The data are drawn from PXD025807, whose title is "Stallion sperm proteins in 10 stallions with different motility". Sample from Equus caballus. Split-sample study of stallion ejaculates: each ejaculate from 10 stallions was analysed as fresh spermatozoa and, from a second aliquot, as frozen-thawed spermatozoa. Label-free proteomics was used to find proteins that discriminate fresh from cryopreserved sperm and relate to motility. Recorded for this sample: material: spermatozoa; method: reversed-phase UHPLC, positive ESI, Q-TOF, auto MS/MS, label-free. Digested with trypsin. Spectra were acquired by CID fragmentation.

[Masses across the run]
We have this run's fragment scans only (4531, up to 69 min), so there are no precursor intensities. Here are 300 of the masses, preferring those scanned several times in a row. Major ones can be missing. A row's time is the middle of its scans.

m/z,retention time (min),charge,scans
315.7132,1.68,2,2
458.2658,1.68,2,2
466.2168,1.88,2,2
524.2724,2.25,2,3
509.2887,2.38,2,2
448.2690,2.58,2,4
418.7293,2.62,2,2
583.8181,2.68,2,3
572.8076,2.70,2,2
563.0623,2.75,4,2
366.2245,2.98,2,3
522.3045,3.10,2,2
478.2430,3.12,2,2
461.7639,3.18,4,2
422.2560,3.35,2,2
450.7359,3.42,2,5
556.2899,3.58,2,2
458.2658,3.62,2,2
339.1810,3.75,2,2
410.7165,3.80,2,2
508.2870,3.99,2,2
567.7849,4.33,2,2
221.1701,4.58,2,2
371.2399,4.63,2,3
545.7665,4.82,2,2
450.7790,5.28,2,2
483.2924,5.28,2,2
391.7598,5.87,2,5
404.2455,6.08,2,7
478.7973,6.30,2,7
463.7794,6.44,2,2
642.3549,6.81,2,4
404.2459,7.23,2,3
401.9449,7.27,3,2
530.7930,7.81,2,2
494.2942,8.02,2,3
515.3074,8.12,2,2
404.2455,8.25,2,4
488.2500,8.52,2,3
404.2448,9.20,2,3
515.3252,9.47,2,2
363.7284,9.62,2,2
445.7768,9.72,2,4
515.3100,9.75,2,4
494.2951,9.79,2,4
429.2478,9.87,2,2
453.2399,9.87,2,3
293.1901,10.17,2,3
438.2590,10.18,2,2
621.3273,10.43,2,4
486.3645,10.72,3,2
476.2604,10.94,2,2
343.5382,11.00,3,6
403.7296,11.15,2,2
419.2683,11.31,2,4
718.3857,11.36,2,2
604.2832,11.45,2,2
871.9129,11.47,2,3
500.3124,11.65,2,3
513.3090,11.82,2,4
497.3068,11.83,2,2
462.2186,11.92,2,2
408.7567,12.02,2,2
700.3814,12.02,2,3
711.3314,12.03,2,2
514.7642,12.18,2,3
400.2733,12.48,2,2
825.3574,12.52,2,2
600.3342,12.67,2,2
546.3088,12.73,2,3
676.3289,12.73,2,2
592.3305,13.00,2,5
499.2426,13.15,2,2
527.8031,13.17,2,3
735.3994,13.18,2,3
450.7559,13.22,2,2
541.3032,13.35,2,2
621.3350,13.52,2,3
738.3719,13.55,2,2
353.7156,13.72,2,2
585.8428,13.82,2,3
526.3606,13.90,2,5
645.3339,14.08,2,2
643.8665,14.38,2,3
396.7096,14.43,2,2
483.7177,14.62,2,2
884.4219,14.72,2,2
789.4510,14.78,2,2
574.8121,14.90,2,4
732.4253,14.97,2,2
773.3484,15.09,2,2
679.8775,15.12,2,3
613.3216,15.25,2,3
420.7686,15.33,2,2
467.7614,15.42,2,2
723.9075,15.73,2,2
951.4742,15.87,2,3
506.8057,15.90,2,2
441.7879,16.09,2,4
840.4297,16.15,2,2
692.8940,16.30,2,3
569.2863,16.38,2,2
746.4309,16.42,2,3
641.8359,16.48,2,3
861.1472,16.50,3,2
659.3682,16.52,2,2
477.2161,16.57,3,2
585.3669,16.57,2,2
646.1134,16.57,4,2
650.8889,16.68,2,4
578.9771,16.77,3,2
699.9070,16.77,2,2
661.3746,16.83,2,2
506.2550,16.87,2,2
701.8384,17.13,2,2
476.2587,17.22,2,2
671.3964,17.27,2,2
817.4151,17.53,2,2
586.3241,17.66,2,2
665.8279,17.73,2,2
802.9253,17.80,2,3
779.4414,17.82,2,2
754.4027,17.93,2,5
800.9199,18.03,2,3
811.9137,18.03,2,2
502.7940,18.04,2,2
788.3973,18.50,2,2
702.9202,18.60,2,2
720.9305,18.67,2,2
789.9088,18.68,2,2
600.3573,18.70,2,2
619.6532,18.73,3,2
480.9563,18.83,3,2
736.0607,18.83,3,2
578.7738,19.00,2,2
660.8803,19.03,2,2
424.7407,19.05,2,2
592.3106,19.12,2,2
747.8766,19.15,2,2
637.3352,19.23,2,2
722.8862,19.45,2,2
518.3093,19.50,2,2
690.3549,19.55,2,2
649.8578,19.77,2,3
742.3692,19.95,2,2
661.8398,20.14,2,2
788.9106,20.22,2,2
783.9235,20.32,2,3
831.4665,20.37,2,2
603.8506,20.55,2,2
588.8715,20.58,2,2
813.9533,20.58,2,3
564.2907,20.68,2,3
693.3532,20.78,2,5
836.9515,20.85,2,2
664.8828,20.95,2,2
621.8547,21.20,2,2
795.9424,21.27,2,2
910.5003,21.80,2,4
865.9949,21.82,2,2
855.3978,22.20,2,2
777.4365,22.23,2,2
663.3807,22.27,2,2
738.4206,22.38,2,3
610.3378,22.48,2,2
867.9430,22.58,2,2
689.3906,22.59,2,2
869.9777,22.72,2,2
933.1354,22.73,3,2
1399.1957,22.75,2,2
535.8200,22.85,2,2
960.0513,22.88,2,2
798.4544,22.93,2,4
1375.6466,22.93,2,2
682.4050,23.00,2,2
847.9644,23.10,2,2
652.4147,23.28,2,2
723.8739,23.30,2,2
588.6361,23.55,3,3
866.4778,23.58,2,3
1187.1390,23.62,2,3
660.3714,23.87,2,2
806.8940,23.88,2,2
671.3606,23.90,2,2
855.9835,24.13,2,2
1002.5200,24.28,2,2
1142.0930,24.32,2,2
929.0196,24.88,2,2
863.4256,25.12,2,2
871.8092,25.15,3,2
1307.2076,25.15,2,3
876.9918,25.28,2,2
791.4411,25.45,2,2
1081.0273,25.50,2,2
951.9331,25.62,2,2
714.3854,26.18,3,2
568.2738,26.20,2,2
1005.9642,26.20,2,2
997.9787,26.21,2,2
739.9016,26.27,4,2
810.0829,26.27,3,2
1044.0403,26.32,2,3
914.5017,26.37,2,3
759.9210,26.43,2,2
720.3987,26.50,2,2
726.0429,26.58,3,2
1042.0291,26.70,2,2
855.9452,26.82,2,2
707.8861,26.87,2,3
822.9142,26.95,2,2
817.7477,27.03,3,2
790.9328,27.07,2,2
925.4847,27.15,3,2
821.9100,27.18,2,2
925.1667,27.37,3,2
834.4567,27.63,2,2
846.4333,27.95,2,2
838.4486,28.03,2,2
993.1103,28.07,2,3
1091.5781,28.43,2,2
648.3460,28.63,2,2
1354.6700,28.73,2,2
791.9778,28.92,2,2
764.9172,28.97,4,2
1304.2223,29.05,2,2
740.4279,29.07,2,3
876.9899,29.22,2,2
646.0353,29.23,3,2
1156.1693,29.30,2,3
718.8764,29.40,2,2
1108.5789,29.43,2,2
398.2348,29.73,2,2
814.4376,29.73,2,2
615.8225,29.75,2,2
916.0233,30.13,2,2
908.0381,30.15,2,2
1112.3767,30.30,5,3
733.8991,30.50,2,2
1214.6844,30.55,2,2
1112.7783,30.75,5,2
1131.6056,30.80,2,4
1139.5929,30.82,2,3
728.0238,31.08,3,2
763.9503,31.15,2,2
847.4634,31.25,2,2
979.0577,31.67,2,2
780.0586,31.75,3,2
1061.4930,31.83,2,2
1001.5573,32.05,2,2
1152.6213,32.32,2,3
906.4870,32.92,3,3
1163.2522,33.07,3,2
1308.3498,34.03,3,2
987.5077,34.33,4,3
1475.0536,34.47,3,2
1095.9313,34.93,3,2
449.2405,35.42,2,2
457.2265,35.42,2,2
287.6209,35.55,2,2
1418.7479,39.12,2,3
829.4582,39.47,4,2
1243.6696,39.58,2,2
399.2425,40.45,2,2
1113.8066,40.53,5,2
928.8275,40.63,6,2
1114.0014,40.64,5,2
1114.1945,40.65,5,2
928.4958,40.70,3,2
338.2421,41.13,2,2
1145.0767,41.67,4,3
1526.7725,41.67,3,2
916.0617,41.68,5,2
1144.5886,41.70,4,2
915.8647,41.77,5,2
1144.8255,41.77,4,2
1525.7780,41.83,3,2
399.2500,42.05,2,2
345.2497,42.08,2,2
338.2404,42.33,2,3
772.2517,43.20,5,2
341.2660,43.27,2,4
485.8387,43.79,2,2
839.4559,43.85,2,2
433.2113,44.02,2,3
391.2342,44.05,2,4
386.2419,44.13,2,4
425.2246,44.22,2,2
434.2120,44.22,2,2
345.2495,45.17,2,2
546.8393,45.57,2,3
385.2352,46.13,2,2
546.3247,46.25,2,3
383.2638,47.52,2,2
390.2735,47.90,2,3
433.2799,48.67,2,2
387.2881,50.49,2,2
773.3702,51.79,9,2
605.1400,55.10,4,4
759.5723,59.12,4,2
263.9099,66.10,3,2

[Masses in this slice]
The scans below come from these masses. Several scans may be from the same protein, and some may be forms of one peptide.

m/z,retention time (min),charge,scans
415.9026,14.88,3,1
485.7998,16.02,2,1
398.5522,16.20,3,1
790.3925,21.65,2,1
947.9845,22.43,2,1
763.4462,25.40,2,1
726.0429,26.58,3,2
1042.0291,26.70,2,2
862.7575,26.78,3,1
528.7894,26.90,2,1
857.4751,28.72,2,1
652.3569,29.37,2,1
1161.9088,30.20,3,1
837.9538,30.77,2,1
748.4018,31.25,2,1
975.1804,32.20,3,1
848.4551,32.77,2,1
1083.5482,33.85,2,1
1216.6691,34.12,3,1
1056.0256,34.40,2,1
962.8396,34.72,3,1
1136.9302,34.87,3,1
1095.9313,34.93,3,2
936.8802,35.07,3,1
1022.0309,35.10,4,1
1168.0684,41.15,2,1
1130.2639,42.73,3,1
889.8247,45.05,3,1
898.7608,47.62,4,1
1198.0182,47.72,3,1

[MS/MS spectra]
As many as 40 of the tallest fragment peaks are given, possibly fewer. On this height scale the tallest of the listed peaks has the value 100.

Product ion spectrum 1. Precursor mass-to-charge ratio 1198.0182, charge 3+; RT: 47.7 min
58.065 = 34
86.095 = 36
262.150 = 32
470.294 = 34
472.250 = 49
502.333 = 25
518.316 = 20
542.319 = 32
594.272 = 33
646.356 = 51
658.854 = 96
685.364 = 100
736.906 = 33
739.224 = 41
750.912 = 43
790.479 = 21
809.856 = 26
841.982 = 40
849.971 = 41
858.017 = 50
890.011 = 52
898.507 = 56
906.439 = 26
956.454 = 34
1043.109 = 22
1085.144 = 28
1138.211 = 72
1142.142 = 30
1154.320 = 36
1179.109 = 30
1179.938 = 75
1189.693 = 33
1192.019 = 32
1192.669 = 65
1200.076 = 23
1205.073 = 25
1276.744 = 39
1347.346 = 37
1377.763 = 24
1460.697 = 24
Leading candidate: MFGVSLRDPSLLLAITVIGVTVLLFTLKSMNSR (low)
Fragment assignments: y2 (262.150), y16 2+ (890.011), b8 (906.439), b12 2+ (658.854), b14 2+ (750.912), y11-H2O 2+ (646.356), b17-H2O 2+ (898.507), b23-H2O 2+ (1189.693), precursor-H2O 3+ (1192.019), int. SLRD (472.250), Imm-L/I (86.095)

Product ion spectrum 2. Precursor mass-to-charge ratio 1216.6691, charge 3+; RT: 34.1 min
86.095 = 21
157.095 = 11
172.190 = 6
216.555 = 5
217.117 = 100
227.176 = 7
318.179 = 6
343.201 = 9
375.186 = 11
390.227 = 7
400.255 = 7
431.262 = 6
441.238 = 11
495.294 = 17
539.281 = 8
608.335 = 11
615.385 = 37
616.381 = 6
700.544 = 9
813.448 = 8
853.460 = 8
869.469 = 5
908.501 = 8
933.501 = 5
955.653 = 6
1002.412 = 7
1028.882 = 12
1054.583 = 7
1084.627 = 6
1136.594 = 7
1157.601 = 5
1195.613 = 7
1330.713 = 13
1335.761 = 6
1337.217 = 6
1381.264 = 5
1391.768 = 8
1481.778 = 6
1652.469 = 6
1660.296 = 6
Leading candidate: LLAFGIPLDNVGFKPLETAVVGQTLGQGPAGLVGTPT (low)
Fragment assignments: y2 (217.117), y4 (375.186), y10 (869.469), b2 (227.176), b6 (615.385), b10 (1054.583), b27-H2O 2+ (1381.264), int. VG (157.095), int. FGI (318.179), int. PAGLVG (495.294), int. PLDNV (539.281), Imm-L/I (86.095)

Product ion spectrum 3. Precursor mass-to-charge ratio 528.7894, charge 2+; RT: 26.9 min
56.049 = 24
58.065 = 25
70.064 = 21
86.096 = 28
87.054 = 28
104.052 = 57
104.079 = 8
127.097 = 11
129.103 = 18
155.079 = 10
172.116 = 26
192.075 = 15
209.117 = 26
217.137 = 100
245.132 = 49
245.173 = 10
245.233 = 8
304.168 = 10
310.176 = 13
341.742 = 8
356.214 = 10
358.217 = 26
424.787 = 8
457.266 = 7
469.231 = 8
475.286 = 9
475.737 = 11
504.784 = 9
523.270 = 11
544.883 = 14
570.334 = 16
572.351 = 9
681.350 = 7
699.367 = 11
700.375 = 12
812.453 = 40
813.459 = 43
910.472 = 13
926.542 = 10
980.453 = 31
Leading candidate: MLLELFYK (high)
Fragment assignments: y2 (310.176), y4 (570.334), y5 (699.367), y6 (812.453), b2 (245.132), b3 (358.217), b7 (910.472), y1-H2O (129.103), y5-H2O (681.350), a2 (217.137), Imm-L/I (86.096), Imm-M (104.052)

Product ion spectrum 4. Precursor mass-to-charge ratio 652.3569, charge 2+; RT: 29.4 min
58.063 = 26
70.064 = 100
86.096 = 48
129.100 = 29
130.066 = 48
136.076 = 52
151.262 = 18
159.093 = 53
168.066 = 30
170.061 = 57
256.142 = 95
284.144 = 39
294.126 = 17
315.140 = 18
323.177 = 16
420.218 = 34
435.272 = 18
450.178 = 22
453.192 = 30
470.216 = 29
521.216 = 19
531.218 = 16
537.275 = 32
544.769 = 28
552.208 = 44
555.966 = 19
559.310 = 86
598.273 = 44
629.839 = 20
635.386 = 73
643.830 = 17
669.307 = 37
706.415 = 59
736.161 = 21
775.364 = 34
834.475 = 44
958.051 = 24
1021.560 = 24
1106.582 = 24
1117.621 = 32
Leading candidate: WPWQASLLFR (high)
Fragment assignments: y3 (435.272), y5 (635.386), y6 (706.415), y7 (834.475), y9 (1117.621), y9 2+ (559.310), b2 (284.144), b3 (470.216), b4 (598.273), b5 (669.307), a2 (256.142), precursor-NH3 2+ (643.830), Imm-P (70.064), Imm-L/I (86.096), Imm-W (159.093)

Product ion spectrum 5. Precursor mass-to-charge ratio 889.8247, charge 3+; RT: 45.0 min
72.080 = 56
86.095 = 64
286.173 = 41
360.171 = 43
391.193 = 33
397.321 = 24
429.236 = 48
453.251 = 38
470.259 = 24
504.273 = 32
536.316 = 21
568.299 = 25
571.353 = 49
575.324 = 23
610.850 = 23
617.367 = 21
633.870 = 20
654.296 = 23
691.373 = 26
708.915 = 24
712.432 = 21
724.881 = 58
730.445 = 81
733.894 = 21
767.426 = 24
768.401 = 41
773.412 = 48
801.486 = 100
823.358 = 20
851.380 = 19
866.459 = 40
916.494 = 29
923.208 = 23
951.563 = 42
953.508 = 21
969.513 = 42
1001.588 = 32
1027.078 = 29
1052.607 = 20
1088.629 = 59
Leading candidate: MGTLHGGLIATLVDSISTVALLLSER (high)
Fragment assignments: y3 (391.193), y4 (504.273), y5 (617.367), y6 (730.445), y7 (801.486), y9 (1001.588), y10 (1088.629), b7 (654.296), b15 2+ (733.894), b20 2+ (969.513), y6-H2O (712.432), y10-NH3 2+ (536.316), b15-H2O 2+ (724.881), int. IAT (286.173), int. TLVD (429.236), Imm-V (72.080), Imm-L/I (86.095)

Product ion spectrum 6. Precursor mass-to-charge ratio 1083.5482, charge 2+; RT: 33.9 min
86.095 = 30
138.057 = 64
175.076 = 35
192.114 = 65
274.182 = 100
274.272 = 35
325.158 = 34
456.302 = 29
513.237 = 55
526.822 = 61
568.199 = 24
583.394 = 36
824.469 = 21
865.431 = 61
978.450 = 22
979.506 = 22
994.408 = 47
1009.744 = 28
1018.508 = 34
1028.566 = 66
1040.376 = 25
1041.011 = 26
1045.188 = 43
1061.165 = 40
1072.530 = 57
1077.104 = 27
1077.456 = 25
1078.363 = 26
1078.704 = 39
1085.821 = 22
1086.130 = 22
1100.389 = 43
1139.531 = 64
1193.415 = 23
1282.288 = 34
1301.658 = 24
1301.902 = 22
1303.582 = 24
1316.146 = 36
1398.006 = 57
Leading candidate: not identified

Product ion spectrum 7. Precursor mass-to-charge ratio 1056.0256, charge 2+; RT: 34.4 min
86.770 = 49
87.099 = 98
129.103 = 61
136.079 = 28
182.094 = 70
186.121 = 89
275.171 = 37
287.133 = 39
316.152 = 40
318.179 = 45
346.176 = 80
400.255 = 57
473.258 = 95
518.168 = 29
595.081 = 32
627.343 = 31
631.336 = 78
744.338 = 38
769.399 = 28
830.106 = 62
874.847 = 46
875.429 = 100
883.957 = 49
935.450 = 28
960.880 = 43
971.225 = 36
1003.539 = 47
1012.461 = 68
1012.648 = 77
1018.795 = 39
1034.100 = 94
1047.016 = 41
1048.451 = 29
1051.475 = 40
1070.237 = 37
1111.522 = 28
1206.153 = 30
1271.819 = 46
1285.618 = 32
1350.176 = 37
Leading candidate: no reliable match

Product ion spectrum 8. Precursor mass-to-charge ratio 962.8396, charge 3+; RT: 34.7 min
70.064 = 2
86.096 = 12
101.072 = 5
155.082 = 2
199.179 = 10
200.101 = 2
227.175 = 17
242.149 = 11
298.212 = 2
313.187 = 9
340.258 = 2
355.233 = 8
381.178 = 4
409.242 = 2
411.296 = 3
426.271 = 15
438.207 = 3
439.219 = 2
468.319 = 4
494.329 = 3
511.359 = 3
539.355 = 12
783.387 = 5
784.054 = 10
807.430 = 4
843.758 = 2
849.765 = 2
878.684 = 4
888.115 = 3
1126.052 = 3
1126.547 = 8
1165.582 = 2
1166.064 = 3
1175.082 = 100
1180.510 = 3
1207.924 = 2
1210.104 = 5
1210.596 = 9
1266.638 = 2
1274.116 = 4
Leading candidate: LLIQAPPGEFLNAFDDLC[Carbamidomethyl]LLVRDEK (low)
Fragment assignments: y19 2+ (1126.052), y21 2+ (1210.104), y22 2+ (1274.116), b2 (227.175), b3 (340.258), b4 (468.319), b5 (539.355), y20-H2O 2+ (1165.582), y20-NH3 2+ (1166.064), a2 (199.179), a5 (511.359), int. IQA (313.187), int. LIQ (355.233), int. PPGE (381.178), int. LIQA (426.271), Imm-P (70.064), Imm-L/I (86.096), Imm-Q (101.072), y19 2+ 13C (1126.547), y21 2+ 13C (1210.596)

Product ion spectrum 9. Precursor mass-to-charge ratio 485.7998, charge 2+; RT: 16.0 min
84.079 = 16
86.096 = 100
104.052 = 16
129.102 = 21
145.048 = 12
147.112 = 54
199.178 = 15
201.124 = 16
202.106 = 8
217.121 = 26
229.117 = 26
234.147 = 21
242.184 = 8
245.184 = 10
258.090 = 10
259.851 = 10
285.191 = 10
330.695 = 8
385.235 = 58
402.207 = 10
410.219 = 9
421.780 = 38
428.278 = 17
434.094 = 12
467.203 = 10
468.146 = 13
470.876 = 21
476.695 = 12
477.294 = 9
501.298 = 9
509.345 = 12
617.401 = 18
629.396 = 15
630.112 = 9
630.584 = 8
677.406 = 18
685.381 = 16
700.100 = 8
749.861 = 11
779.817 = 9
Leading candidate: DLIKGPLSK (very high)
Fragment assignments: y1 (147.112), y2 (234.147), y5 (501.298), y6 (629.396), b2 (229.117), y1-H2O (129.102), a2 (201.124), Imm-K-NH3 (84.079), Imm-L/I (86.096)

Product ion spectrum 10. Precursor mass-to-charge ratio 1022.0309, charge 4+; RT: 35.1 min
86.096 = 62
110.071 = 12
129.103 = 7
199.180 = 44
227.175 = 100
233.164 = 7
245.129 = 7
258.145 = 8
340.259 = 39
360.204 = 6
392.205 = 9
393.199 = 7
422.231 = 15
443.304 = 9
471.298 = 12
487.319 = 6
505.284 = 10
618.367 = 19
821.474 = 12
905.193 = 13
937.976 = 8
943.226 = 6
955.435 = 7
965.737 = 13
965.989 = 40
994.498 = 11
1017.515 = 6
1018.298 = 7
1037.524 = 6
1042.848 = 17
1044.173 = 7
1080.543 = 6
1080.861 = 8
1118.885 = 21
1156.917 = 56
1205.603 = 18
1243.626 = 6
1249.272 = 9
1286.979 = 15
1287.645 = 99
Leading candidate: ILLMFLDIC[Carbamidomethyl]TELSKLC[Carbamidomethyl]QHFEALHSGTPVTNNLLEK (low)
Fragment assignments: y27 3+ (1042.848), y28 3+ (1080.543), y29 3+ (1118.885), y31 3+ (1205.603), y32 3+ (1249.272), y33 3+ (1286.979), b2 (227.175), b3 (340.259), b4 (471.298), b5 (618.367), y1-H2O (129.103), y2-H2O (258.145), y9-H2O 2+ (505.284), a2 (199.180), a4 (443.304), precursor-H2O 4+ (1017.515), int. LM (245.129), Imm-L/I (86.096), Imm-H (110.071)

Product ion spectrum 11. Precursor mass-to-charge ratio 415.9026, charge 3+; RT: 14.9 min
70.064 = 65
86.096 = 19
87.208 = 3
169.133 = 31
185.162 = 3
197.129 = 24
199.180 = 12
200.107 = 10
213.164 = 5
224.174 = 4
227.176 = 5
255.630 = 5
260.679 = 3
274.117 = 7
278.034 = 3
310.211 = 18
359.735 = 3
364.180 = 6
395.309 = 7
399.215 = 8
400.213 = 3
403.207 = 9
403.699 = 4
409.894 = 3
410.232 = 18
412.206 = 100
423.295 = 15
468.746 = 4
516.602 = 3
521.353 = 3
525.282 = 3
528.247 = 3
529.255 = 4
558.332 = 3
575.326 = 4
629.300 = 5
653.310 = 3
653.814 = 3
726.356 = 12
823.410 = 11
Leading candidate: PVLIPPTEHSR (very high)
Fragment assignments: y3 (399.215), y3 2+ (200.107), y4 (528.247), y5 (629.300), y6 (726.356), y7 (823.410), y7 2+ (412.206), y8 2+ (468.746), y9 2+ (525.282), b2 (197.129), b3 (310.211), b4 (423.295), y4-H2O 2+ (255.630), y7-H2O 2+ (403.207), y7-NH3 2+ (403.699), a2 (169.133), precursor-H2O 3+ (409.894), precursor-NH3 3+ (410.232), int. LI-CO (199.180), int. LI (227.176), Imm-P (70.064), Imm-L/I (86.096)

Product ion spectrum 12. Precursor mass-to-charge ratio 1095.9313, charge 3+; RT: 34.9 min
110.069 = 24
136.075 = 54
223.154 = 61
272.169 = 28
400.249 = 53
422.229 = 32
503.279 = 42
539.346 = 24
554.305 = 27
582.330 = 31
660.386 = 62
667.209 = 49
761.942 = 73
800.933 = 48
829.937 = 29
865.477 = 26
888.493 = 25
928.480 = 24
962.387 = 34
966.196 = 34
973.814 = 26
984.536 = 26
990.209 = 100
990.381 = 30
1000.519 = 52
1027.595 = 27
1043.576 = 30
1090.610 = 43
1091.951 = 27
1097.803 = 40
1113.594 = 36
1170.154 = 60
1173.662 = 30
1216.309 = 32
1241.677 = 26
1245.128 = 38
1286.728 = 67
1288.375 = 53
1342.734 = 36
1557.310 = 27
Leading candidate: FGLPSPDHVLGLPVGNYVHLLATIDGVMVVR (low)
Fragment assignments: y6 (660.386), y8 (888.493), y11 (1173.662), y12 (1286.728), y14 2+ (761.942), y28 3+ (990.209), b16 2+ (800.933), b19 2+ (1000.519), b21 2+ (1113.594), Imm-H (110.069), Imm-Y (136.075)

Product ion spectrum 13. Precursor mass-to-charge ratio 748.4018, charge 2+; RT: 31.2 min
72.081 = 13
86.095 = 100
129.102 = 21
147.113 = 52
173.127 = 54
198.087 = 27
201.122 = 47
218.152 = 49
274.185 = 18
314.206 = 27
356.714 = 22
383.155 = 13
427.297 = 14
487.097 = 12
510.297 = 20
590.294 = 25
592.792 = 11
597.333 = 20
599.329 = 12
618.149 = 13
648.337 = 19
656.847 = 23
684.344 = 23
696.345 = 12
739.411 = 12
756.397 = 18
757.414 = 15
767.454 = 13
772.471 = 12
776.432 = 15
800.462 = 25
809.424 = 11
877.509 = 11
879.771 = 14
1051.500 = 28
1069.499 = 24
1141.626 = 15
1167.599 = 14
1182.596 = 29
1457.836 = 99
Leading candidate: no confident match

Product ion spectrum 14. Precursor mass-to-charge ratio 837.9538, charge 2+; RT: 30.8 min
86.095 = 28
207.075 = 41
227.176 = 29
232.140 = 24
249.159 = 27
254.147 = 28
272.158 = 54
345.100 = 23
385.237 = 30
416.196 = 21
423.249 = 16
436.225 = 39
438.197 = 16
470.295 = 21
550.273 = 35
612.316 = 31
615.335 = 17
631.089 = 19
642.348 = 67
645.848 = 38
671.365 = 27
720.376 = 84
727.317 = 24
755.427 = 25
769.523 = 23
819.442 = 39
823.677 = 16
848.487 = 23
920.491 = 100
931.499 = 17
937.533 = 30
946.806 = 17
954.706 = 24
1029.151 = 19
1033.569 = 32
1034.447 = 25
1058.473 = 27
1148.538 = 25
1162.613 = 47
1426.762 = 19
Leading candidate: ASLLQELTVGINGFGR (high)
Fragment assignments: y2 (232.140), y4 (436.225), y5 (550.273), y7 (720.376), y8 (819.442), y9 (920.491), y10 (1033.569), y11 (1162.613), y12 2+ (645.848), b3 (272.158), b6 (642.348), b7 (755.427), b3-H2O (254.147), b9-H2O (937.533), b14-NH3 (1426.762), int. LL (227.176), Imm-L/I (86.095)

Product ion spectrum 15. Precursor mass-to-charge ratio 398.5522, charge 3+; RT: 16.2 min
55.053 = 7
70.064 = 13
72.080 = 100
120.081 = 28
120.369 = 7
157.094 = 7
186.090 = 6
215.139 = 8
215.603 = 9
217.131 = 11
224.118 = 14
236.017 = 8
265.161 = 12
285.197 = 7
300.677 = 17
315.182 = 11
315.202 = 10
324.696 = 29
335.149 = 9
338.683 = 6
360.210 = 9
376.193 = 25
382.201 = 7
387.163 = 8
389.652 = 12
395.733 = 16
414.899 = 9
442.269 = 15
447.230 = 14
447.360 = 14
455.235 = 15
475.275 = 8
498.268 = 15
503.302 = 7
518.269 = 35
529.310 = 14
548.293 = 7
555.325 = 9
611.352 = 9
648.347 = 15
Leading candidate: VGKFPFAANSR (very high)
Fragment assignments: y3 (376.193), y4 (447.230), y4 2+ (224.118), y5 (518.269), y8 2+ (455.235), b2 (157.094), b3 (285.197), b5 (529.310), b5 2+ (265.161), y4-NH3 2+ (215.603), Imm-P (70.064), Imm-V (72.080), Imm-F (120.081)

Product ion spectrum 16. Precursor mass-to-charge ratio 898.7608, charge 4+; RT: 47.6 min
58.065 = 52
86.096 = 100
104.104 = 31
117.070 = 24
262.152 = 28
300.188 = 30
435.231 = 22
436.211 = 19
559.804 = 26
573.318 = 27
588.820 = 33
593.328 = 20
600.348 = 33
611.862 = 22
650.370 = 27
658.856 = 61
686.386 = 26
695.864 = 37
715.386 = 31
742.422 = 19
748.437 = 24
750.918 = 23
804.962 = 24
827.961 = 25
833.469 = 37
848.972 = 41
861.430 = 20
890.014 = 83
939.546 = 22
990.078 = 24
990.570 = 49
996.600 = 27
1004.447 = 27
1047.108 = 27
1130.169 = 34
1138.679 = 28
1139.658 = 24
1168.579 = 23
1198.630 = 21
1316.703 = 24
Leading candidate: MFGVSLRDPSLLLAITVIGVTVLLFTLKSMNSR (high)
Fragment assignments: y2 (262.152), y14 2+ (804.962), y15 2+ (833.469), y16 2+ (890.014), y17 2+ (939.546), y18 2+ (990.078), y21 2+ (1138.679), b12 (1316.703), b12 2+ (658.856), b13 2+ (715.386), b14 2+ (750.918), y21-NH3 2+ (1130.169), b16-H2O 2+ (848.972), Imm-L/I (86.096)

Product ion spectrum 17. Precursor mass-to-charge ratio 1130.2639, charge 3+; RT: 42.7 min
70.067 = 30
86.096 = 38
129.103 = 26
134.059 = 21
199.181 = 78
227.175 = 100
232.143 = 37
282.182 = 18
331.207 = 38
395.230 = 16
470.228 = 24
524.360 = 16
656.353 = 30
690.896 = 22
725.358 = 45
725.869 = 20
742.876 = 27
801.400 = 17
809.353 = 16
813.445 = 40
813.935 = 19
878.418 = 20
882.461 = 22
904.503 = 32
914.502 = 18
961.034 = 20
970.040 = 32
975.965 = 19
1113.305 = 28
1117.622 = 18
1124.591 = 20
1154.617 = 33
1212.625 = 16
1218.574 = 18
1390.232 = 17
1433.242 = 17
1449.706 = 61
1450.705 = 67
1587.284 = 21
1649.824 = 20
Leading candidate: LIINADELAQMWKVLSLPTDLFNSVMNVGR picked at isotope +1 (low)
Fragment assignments: y2 (232.143), y3 (331.207), y13 (1449.706), y13 2+ (725.358), y15 (1649.824), b2 (227.175), b11 (1212.625), b14 2+ (813.445), b17 2+ (970.040), b17-H2O 2+ (961.034), a2 (199.181), Imm-P (70.067), Imm-L/I (86.096), y13 13C (1450.705)

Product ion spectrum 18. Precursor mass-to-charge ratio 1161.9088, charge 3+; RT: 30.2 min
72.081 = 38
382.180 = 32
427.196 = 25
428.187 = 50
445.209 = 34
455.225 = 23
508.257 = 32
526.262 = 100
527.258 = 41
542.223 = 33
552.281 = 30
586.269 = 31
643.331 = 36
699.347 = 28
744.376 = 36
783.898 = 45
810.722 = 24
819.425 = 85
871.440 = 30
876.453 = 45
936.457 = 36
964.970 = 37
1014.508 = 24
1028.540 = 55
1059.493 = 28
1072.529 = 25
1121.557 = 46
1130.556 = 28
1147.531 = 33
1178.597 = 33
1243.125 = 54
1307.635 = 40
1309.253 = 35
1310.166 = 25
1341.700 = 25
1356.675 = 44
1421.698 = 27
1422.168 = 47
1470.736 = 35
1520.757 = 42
Leading candidate: AANTSVVEVEEIVDVGSFAPEDIHVPNIYVDR (high)
Fragment assignments: y4 (552.281), y7 (876.453), y13 2+ (783.898), y14 2+ (819.425), y16 2+ (936.457), y17 2+ (964.970), y18 2+ (1014.508), y20 2+ (1121.557), y24 2+ (1356.675), y26 2+ (1470.736), b5 (445.209), b7 (643.331), b9 (871.440), b13 (1341.700), b5-H2O (427.196), b6-H2O (526.262), Imm-V (72.081)

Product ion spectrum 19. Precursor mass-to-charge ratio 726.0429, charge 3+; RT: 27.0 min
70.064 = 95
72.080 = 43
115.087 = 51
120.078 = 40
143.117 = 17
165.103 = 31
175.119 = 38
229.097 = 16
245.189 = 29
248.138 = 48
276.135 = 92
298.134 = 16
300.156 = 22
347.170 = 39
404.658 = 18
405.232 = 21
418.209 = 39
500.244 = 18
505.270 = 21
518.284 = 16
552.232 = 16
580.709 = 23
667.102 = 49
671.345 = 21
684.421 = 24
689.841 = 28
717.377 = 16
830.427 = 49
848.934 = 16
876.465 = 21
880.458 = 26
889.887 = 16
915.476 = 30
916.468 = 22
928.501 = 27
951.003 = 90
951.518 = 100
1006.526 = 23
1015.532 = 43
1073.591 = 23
Leading candidate: FQAAVSEELQELSNDVLRK (high)
Fragment assignments: y9 (1073.591), y14 2+ (830.427), y16 2+ (915.476), y17 2+ (951.003), b2 (276.135), b3 (347.170), b4 (418.209), b5-NH3 (500.244), a2 (248.138), Imm-V (72.080), Imm-F (120.078)

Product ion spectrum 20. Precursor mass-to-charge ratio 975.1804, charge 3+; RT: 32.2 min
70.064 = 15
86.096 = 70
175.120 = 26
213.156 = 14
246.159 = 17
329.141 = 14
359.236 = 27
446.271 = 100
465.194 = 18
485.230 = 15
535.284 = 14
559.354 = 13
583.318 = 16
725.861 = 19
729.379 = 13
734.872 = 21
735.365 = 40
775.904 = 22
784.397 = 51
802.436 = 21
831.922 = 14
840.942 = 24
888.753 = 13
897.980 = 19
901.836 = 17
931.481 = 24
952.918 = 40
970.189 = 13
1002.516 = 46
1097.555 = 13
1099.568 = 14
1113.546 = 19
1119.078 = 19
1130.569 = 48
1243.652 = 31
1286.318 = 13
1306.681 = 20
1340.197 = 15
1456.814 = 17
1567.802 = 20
Leading candidate: KLEDQLQGGQIEEVILQAENELSLAR (very high)
Fragment assignments: y1 (175.120), y2 (246.159), y3 (359.236), y4 (446.271), y5 (559.354), y7 (802.436), y8 (931.481), y9 (1002.516), y10 (1130.569), y11 (1243.652), b10 (1097.555), b13 2+ (734.872), b14 (1567.802), b14 2+ (784.397), b15 2+ (840.942), y10-NH3 (1113.546), b13-H2O 2+ (725.861), int. DQLQ (485.230), Imm-L/I (86.096)

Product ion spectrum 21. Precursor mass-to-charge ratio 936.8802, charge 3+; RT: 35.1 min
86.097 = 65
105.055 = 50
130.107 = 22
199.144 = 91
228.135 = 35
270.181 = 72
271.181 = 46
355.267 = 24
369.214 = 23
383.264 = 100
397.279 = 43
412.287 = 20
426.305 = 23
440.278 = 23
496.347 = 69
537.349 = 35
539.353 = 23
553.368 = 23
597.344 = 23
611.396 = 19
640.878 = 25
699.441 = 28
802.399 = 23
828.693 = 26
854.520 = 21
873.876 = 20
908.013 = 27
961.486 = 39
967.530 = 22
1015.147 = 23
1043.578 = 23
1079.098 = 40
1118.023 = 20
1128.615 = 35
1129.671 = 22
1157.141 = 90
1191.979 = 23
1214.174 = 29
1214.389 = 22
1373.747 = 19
Leading candidate: VVALIGVATAVDGLVTQFNQLPVEVKK (high)
Fragment assignments: y6 (699.441), y16 2+ (908.013), y19 2+ (1043.578), y20 2+ (1079.098), y21 2+ (1128.615), y22 2+ (1157.141), b2 (199.144), b3 (270.181), b4 (383.264), b5 (496.347), b6 (553.368), a4 (355.267), int. GVA (228.135), int. VALI (397.279), Imm-L/I (86.097)

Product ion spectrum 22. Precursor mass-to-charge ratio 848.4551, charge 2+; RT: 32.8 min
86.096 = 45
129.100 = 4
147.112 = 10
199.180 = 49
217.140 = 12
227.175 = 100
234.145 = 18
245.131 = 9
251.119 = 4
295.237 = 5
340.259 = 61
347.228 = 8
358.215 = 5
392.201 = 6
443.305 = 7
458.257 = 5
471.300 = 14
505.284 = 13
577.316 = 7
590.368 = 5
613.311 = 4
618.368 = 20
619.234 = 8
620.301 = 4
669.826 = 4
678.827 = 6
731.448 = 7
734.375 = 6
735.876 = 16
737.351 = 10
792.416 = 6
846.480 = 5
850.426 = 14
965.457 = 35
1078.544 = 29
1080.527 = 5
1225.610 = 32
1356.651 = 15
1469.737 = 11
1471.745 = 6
Leading candidate: ILLMFLDIC[Carbamidomethyl]TELSK (very high)
Fragment assignments: y1 (147.112), y2 (234.145), y3 (347.228), y5 (577.316), y6 (737.351), y7 (850.426), y8 (965.457), y9 (1078.544), y10 (1225.610), y10 2+ (613.311), y11 (1356.651), y11 2+ (678.827), y12 (1469.737), b2 (227.175), b3 (340.259), b4 (471.300), b5 (618.368), b6 (731.448), b7 (846.480), y1-H2O (129.100), y4-H2O (458.257), y11-H2O 2+ (669.826), a2 (199.180), a4 (443.305), a5 (590.368), int. LM (245.131), int. LLM (358.215), int. LMF (392.201), int. LLMF (505.284), Imm-L/I (86.096)

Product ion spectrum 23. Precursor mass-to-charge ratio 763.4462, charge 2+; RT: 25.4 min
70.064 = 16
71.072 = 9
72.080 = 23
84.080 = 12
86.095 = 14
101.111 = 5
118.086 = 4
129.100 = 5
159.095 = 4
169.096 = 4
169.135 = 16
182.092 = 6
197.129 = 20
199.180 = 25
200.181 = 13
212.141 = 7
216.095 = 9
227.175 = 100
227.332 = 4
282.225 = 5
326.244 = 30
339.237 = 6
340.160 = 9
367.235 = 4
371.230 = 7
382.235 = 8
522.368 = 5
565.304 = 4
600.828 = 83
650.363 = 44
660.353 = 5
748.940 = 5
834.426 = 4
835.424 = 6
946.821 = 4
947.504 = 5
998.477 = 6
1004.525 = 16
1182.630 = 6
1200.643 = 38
Leading candidate: LIVPVGISELETAGK (high)
Fragment assignments: y8 (834.426), y9 (947.504), y10 (1004.525), y12 (1200.643), y12 2+ (600.828), y13 2+ (650.363), b2 (227.175), b3 (326.244), b5 (522.368), y12-H2O (1182.630), a2 (199.180), int. VP-CO (169.135), int. VP (197.129), int. PVGI (367.235), Imm-P (70.064), Imm-V (72.080), Imm-K-NH3 (84.080), Imm-L/I (86.095)

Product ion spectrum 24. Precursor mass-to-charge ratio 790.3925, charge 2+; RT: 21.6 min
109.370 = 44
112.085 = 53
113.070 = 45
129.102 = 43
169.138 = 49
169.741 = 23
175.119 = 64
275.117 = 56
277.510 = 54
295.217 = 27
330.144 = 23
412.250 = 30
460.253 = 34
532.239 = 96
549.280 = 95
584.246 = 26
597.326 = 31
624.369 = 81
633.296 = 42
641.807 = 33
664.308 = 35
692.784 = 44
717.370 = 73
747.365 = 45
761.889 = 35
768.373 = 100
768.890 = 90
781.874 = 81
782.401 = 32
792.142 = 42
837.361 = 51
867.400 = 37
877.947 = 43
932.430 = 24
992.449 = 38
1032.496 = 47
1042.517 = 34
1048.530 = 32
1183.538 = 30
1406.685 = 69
Leading candidate: VPTPDVSVVDLTC[Carbamidomethyl]R, carrying a sodium ion in place of a proton (+21.982 Da) at an undetermined site (low)
Fragment assignments: y1 (175.119), y4 (549.280), y5 (664.308), y11 2+ (641.807), b5 (532.239), y11-NH3 2+ (633.296), precursor-NH3 2+ (781.874)

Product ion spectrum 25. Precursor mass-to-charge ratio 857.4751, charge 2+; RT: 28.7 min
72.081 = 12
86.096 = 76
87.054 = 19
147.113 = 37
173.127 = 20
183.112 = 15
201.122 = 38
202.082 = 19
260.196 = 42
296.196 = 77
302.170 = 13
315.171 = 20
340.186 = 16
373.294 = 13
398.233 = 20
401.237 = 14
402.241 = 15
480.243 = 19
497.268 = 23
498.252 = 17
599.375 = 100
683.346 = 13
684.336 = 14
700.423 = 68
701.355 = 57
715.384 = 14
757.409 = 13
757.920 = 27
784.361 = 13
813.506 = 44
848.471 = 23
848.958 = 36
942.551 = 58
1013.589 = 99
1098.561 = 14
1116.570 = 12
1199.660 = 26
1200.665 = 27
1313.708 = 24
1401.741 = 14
Leading candidate: VTLSNWAELTPELLK (very high)
Fragment assignments: y1 (147.113), y2 (260.196), y5 (599.375), y6 (700.423), y7 (813.506), y8 (942.551), y9 (1013.589), y10 (1199.660), y11 (1313.708), y13 2+ (757.409), b2 (201.122), b4 (401.237), b6 (701.355), b2-H2O (183.112), b3-H2O (296.196), b5-H2O (497.268), b5-NH3 (498.252), b6-H2O (683.346), b6-NH3 (684.336), b10-NH3 (1098.561), a2 (173.127), precursor-H2O 2+ (848.471), precursor-NH3 2+ (848.958), int. SN (202.082), int. TLS (302.170), int. PEL (340.186), Imm-V (72.081), Imm-L/I (86.096), Imm-N (87.054), y10 13C (1200.665)

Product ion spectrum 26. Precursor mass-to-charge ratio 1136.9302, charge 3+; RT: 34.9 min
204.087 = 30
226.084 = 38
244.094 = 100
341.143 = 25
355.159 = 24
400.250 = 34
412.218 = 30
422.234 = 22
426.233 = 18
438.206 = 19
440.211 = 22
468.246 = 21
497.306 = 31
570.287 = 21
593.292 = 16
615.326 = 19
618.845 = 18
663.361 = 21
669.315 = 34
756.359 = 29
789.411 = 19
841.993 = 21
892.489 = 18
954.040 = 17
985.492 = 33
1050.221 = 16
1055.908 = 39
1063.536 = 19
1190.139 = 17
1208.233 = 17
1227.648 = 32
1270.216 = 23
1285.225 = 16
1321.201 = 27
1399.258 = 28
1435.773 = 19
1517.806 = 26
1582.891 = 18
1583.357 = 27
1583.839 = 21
Leading candidate: DQPVTAGVTYVEQ[Deamidated]IPEQIVIPFTDHIAWLK (moderate); else DQPVTAGVTYVEQIPEQ[Deamidated]IVIPFTDHIAWLK (very low)
Fragment assignments, assuming the first: y10 (1227.648), y16 2+ (954.040), y22 2+ (1321.201), y24 2+ (1399.258), y28 2+ (1583.357), y28 3+ (1055.908), b2 (244.094), b3 (341.143), b4 (440.211), b7 (669.315), b2-H2O (226.084), a4 (412.218), int. PEQ (355.159), int. QPVT (426.233), int. IPEQ (468.246)

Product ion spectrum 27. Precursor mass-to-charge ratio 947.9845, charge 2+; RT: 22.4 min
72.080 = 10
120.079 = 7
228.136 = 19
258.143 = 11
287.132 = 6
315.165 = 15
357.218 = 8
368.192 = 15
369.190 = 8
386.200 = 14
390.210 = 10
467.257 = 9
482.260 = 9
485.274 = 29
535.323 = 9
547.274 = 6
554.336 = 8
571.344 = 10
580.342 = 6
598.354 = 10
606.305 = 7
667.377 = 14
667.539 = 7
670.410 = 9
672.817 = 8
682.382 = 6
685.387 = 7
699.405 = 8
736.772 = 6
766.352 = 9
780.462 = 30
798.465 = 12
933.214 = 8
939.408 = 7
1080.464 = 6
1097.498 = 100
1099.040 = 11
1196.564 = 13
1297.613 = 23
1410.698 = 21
Leading candidate: VQSAVITVPAYFNDSQR (very high)
Fragment assignments: y3 (390.210), y6 (766.352), y9 (1097.498), y10 (1196.564), y11 (1297.613), y12 (1410.698), b2 (228.136), b3 (315.165), b4 (386.200), b5 (485.274), b6 (598.354), b7 (699.405), b8 (798.465), y9-NH3 (1080.464), b4-H2O (368.192), b5-H2O (467.257), b6-H2O (580.342), b7-NH3 (682.382), b8-H2O (780.462), int. SAV (258.143), int. QSA (287.132), Imm-V (72.080), Imm-F (120.079)

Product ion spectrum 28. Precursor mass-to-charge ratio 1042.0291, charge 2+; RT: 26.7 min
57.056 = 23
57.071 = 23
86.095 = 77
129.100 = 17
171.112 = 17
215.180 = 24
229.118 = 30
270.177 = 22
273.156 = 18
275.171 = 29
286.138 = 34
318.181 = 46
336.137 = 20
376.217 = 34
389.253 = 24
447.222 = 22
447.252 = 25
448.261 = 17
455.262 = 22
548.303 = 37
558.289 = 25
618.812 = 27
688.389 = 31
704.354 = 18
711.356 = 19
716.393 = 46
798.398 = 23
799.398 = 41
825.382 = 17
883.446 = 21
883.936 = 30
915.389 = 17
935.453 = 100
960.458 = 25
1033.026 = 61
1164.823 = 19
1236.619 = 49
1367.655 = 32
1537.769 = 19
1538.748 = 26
Leading candidate: FGIVEGLMTTVHSYTATQK (very high)
Fragment assignments: y2 (275.171), y3 (376.217), y4 (447.252), y5 (548.303), y6 (711.356), y7 (798.398), y8 (935.453), y11 (1236.619), y11 2+ (618.812), y12 (1367.655), y14 (1537.769), y16 2+ (883.446), b3 (318.181), b7 (716.393), y1-H2O (129.100), y15-NH3 2+ (825.382), b18-NH3 2+ (960.458), precursor-H2O 2+ (1033.026), int. GI (171.112), int. VE (229.118), int. VEG (286.138), int. LMTT (447.222), Imm-L/I (86.095)

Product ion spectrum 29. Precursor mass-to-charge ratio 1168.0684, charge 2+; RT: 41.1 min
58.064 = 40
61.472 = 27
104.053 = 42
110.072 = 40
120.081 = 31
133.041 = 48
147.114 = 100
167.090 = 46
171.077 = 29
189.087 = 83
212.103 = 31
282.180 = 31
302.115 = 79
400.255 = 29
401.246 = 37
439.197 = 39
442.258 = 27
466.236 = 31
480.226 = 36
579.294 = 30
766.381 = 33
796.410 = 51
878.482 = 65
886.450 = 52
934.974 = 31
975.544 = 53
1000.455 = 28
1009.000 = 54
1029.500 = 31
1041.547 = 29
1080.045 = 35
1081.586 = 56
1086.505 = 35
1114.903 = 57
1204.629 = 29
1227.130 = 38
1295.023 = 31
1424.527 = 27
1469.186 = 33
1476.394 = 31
Leading candidate: TSMFPFFDIAHYLVSVMAMK (very high)
Fragment assignments: y1 (147.114), y4 (480.226), y5 (579.294), y8 (878.482), y9 (1041.547), y15 2+ (886.450), y16 2+ (934.974), b2 (189.087), b9 (1086.505), b18 2+ (1029.500), b2-H2O (171.077), b3-H2O (302.115), Imm-M (104.053), Imm-H (110.072), Imm-F (120.081)

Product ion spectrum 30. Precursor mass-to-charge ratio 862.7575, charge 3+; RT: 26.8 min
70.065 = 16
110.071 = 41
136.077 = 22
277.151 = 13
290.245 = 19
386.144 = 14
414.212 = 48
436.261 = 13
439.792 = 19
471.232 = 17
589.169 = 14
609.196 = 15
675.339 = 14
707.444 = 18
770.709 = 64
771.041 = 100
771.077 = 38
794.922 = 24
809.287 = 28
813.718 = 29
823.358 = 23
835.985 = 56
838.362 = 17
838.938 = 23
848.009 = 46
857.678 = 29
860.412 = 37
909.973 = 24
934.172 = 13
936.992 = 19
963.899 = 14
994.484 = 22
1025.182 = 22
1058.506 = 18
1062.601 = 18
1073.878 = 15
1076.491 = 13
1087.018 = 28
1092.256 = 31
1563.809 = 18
Leading candidate: IYHGEDAPDERWPWQASLLFR (high)
Fragment assignments: y12 2+ (794.922), y17 2+ (1058.506), y18 2+ (1087.018), b2 (277.151), b3 (414.212), b4 (471.232), b18 2+ (1076.491), Imm-P (70.065), Imm-H (110.071), Imm-Y (136.077)

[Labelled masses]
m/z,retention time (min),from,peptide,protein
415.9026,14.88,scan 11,PVLIPPTEHSR,CCDC105
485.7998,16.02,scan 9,DLIKGPLSK,CCDC105
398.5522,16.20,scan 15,VGKFPFAANSR,DLD
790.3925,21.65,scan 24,VPTPDVSVVDLTC[Carbamidomethyl]R with a sodium ion in place of a proton (+21.982 Da); the site is not settled (only a guess),"GAPDHS, if the peptide is right"
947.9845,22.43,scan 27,VQSAVITVPAYFNDSQR,HSPA2
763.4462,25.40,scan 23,LIVPVGISELETAGK,AK8
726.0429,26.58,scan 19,FQAAVSEELQELSNDVLRK,F-actin-capping protein subunit alpha (A0A3Q2HB92)
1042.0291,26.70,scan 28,FGIVEGLMTTVHSYTATQK,GAPDHS
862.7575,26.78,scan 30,IYHGEDAPDERWPWQASLLFR,tryptase (F6UD89)
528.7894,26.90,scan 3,MLLELFYK,GSTO1
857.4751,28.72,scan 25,VTLSNWAELTPELLK,ROPN1
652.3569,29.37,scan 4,WPWQASLLFR,tryptase (F6UD89)
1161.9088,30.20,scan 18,AANTSVVEVEEIVDVGSFAPEDIHVPNIYVDR,OXCT2
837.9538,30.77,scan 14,ASLLQELTVGINGFGR,GAPDHS
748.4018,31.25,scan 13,no label,-
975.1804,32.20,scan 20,KLEDQLQGGQIEEVILQAENELSLAR,NADH dehydrogenase [ubiquinone] 1 alpha subcomplex subunit 5 (K9KEN6)
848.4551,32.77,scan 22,ILLMFLDIC[Carbamidomethyl]TELSK,SPACA9
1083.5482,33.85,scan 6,no label,-
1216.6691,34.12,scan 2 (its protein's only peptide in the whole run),LLAFGIPLDNVGFKPLETAVVGQTLGQGPAGLVGTPT (uncertain),"GAS8, if the peptide is right (rests on one peptide)"
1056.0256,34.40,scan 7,no label,-
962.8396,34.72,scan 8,LLIQAPPGEFLNAFDDLC[Carbamidomethyl]LLVRDEK (uncertain),"F-actin-capping protein subunit alpha (A0A3Q2HB92), if the peptide is right"
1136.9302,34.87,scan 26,DQPVTAGVTYVEQ[Deamidated]IPEQIVIPFTDHIAWLK (uncertain),"CABYR, if the peptide is right"
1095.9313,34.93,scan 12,FGLPSPDHVLGLPVGNYVHLLATIDGVMVVR (uncertain),"CYB5R2, if the peptide is right"
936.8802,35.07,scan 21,VVALIGVATAVDGLVTQFNQLPVEVKK,ABHD10
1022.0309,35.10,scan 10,ILLMFLDIC[Carbamidomethyl]TELSKLC[Carbamidomethyl]QHFEALHSGTPVTNNLLEK (uncertain),"SPACA9, if the peptide is right"
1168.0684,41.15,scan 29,TSMFPFFDIAHYLVSVMAMK,TMEM38B
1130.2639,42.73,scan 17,LIINADELAQMWKVLSLPTDLFNSVMNVGR picked at isotope +1 (only a guess),"ROPN1, if the peptide is right"
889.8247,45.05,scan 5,MGTLHGGLIATLVDSISTVALLLSER,ACOT13
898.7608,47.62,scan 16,MFGVSLRDPSLLLAITVIGVTVLLFTLKSMNSR,CYB5R2
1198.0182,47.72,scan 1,MFGVSLRDPSLLLAITVIGVTVLLFTLKSMNSR (uncertain),"CYB5R2, if the peptide is right"

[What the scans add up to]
- Scans 4 and 30: 2 peptides of tryptase (LOC100067932, F6UD89). These scans cover residues 52-72 of its 345 residues.
- Scans 9 and 11: 2 peptides of Coiled-coil domain containing 105 (CCDC105, A0A3Q2HKU9). These scans cover residues 2-12 and 426-434 of its 549 residues.
- Scans 14 and 28: 2 peptides of Glyceraldehyde-3-phosphate dehydrogenase (GAPDHS, A0A3Q2LU41). These scans cover residues 58-73 and 228-246 of its 396 residues. Scan 24 may belong here too.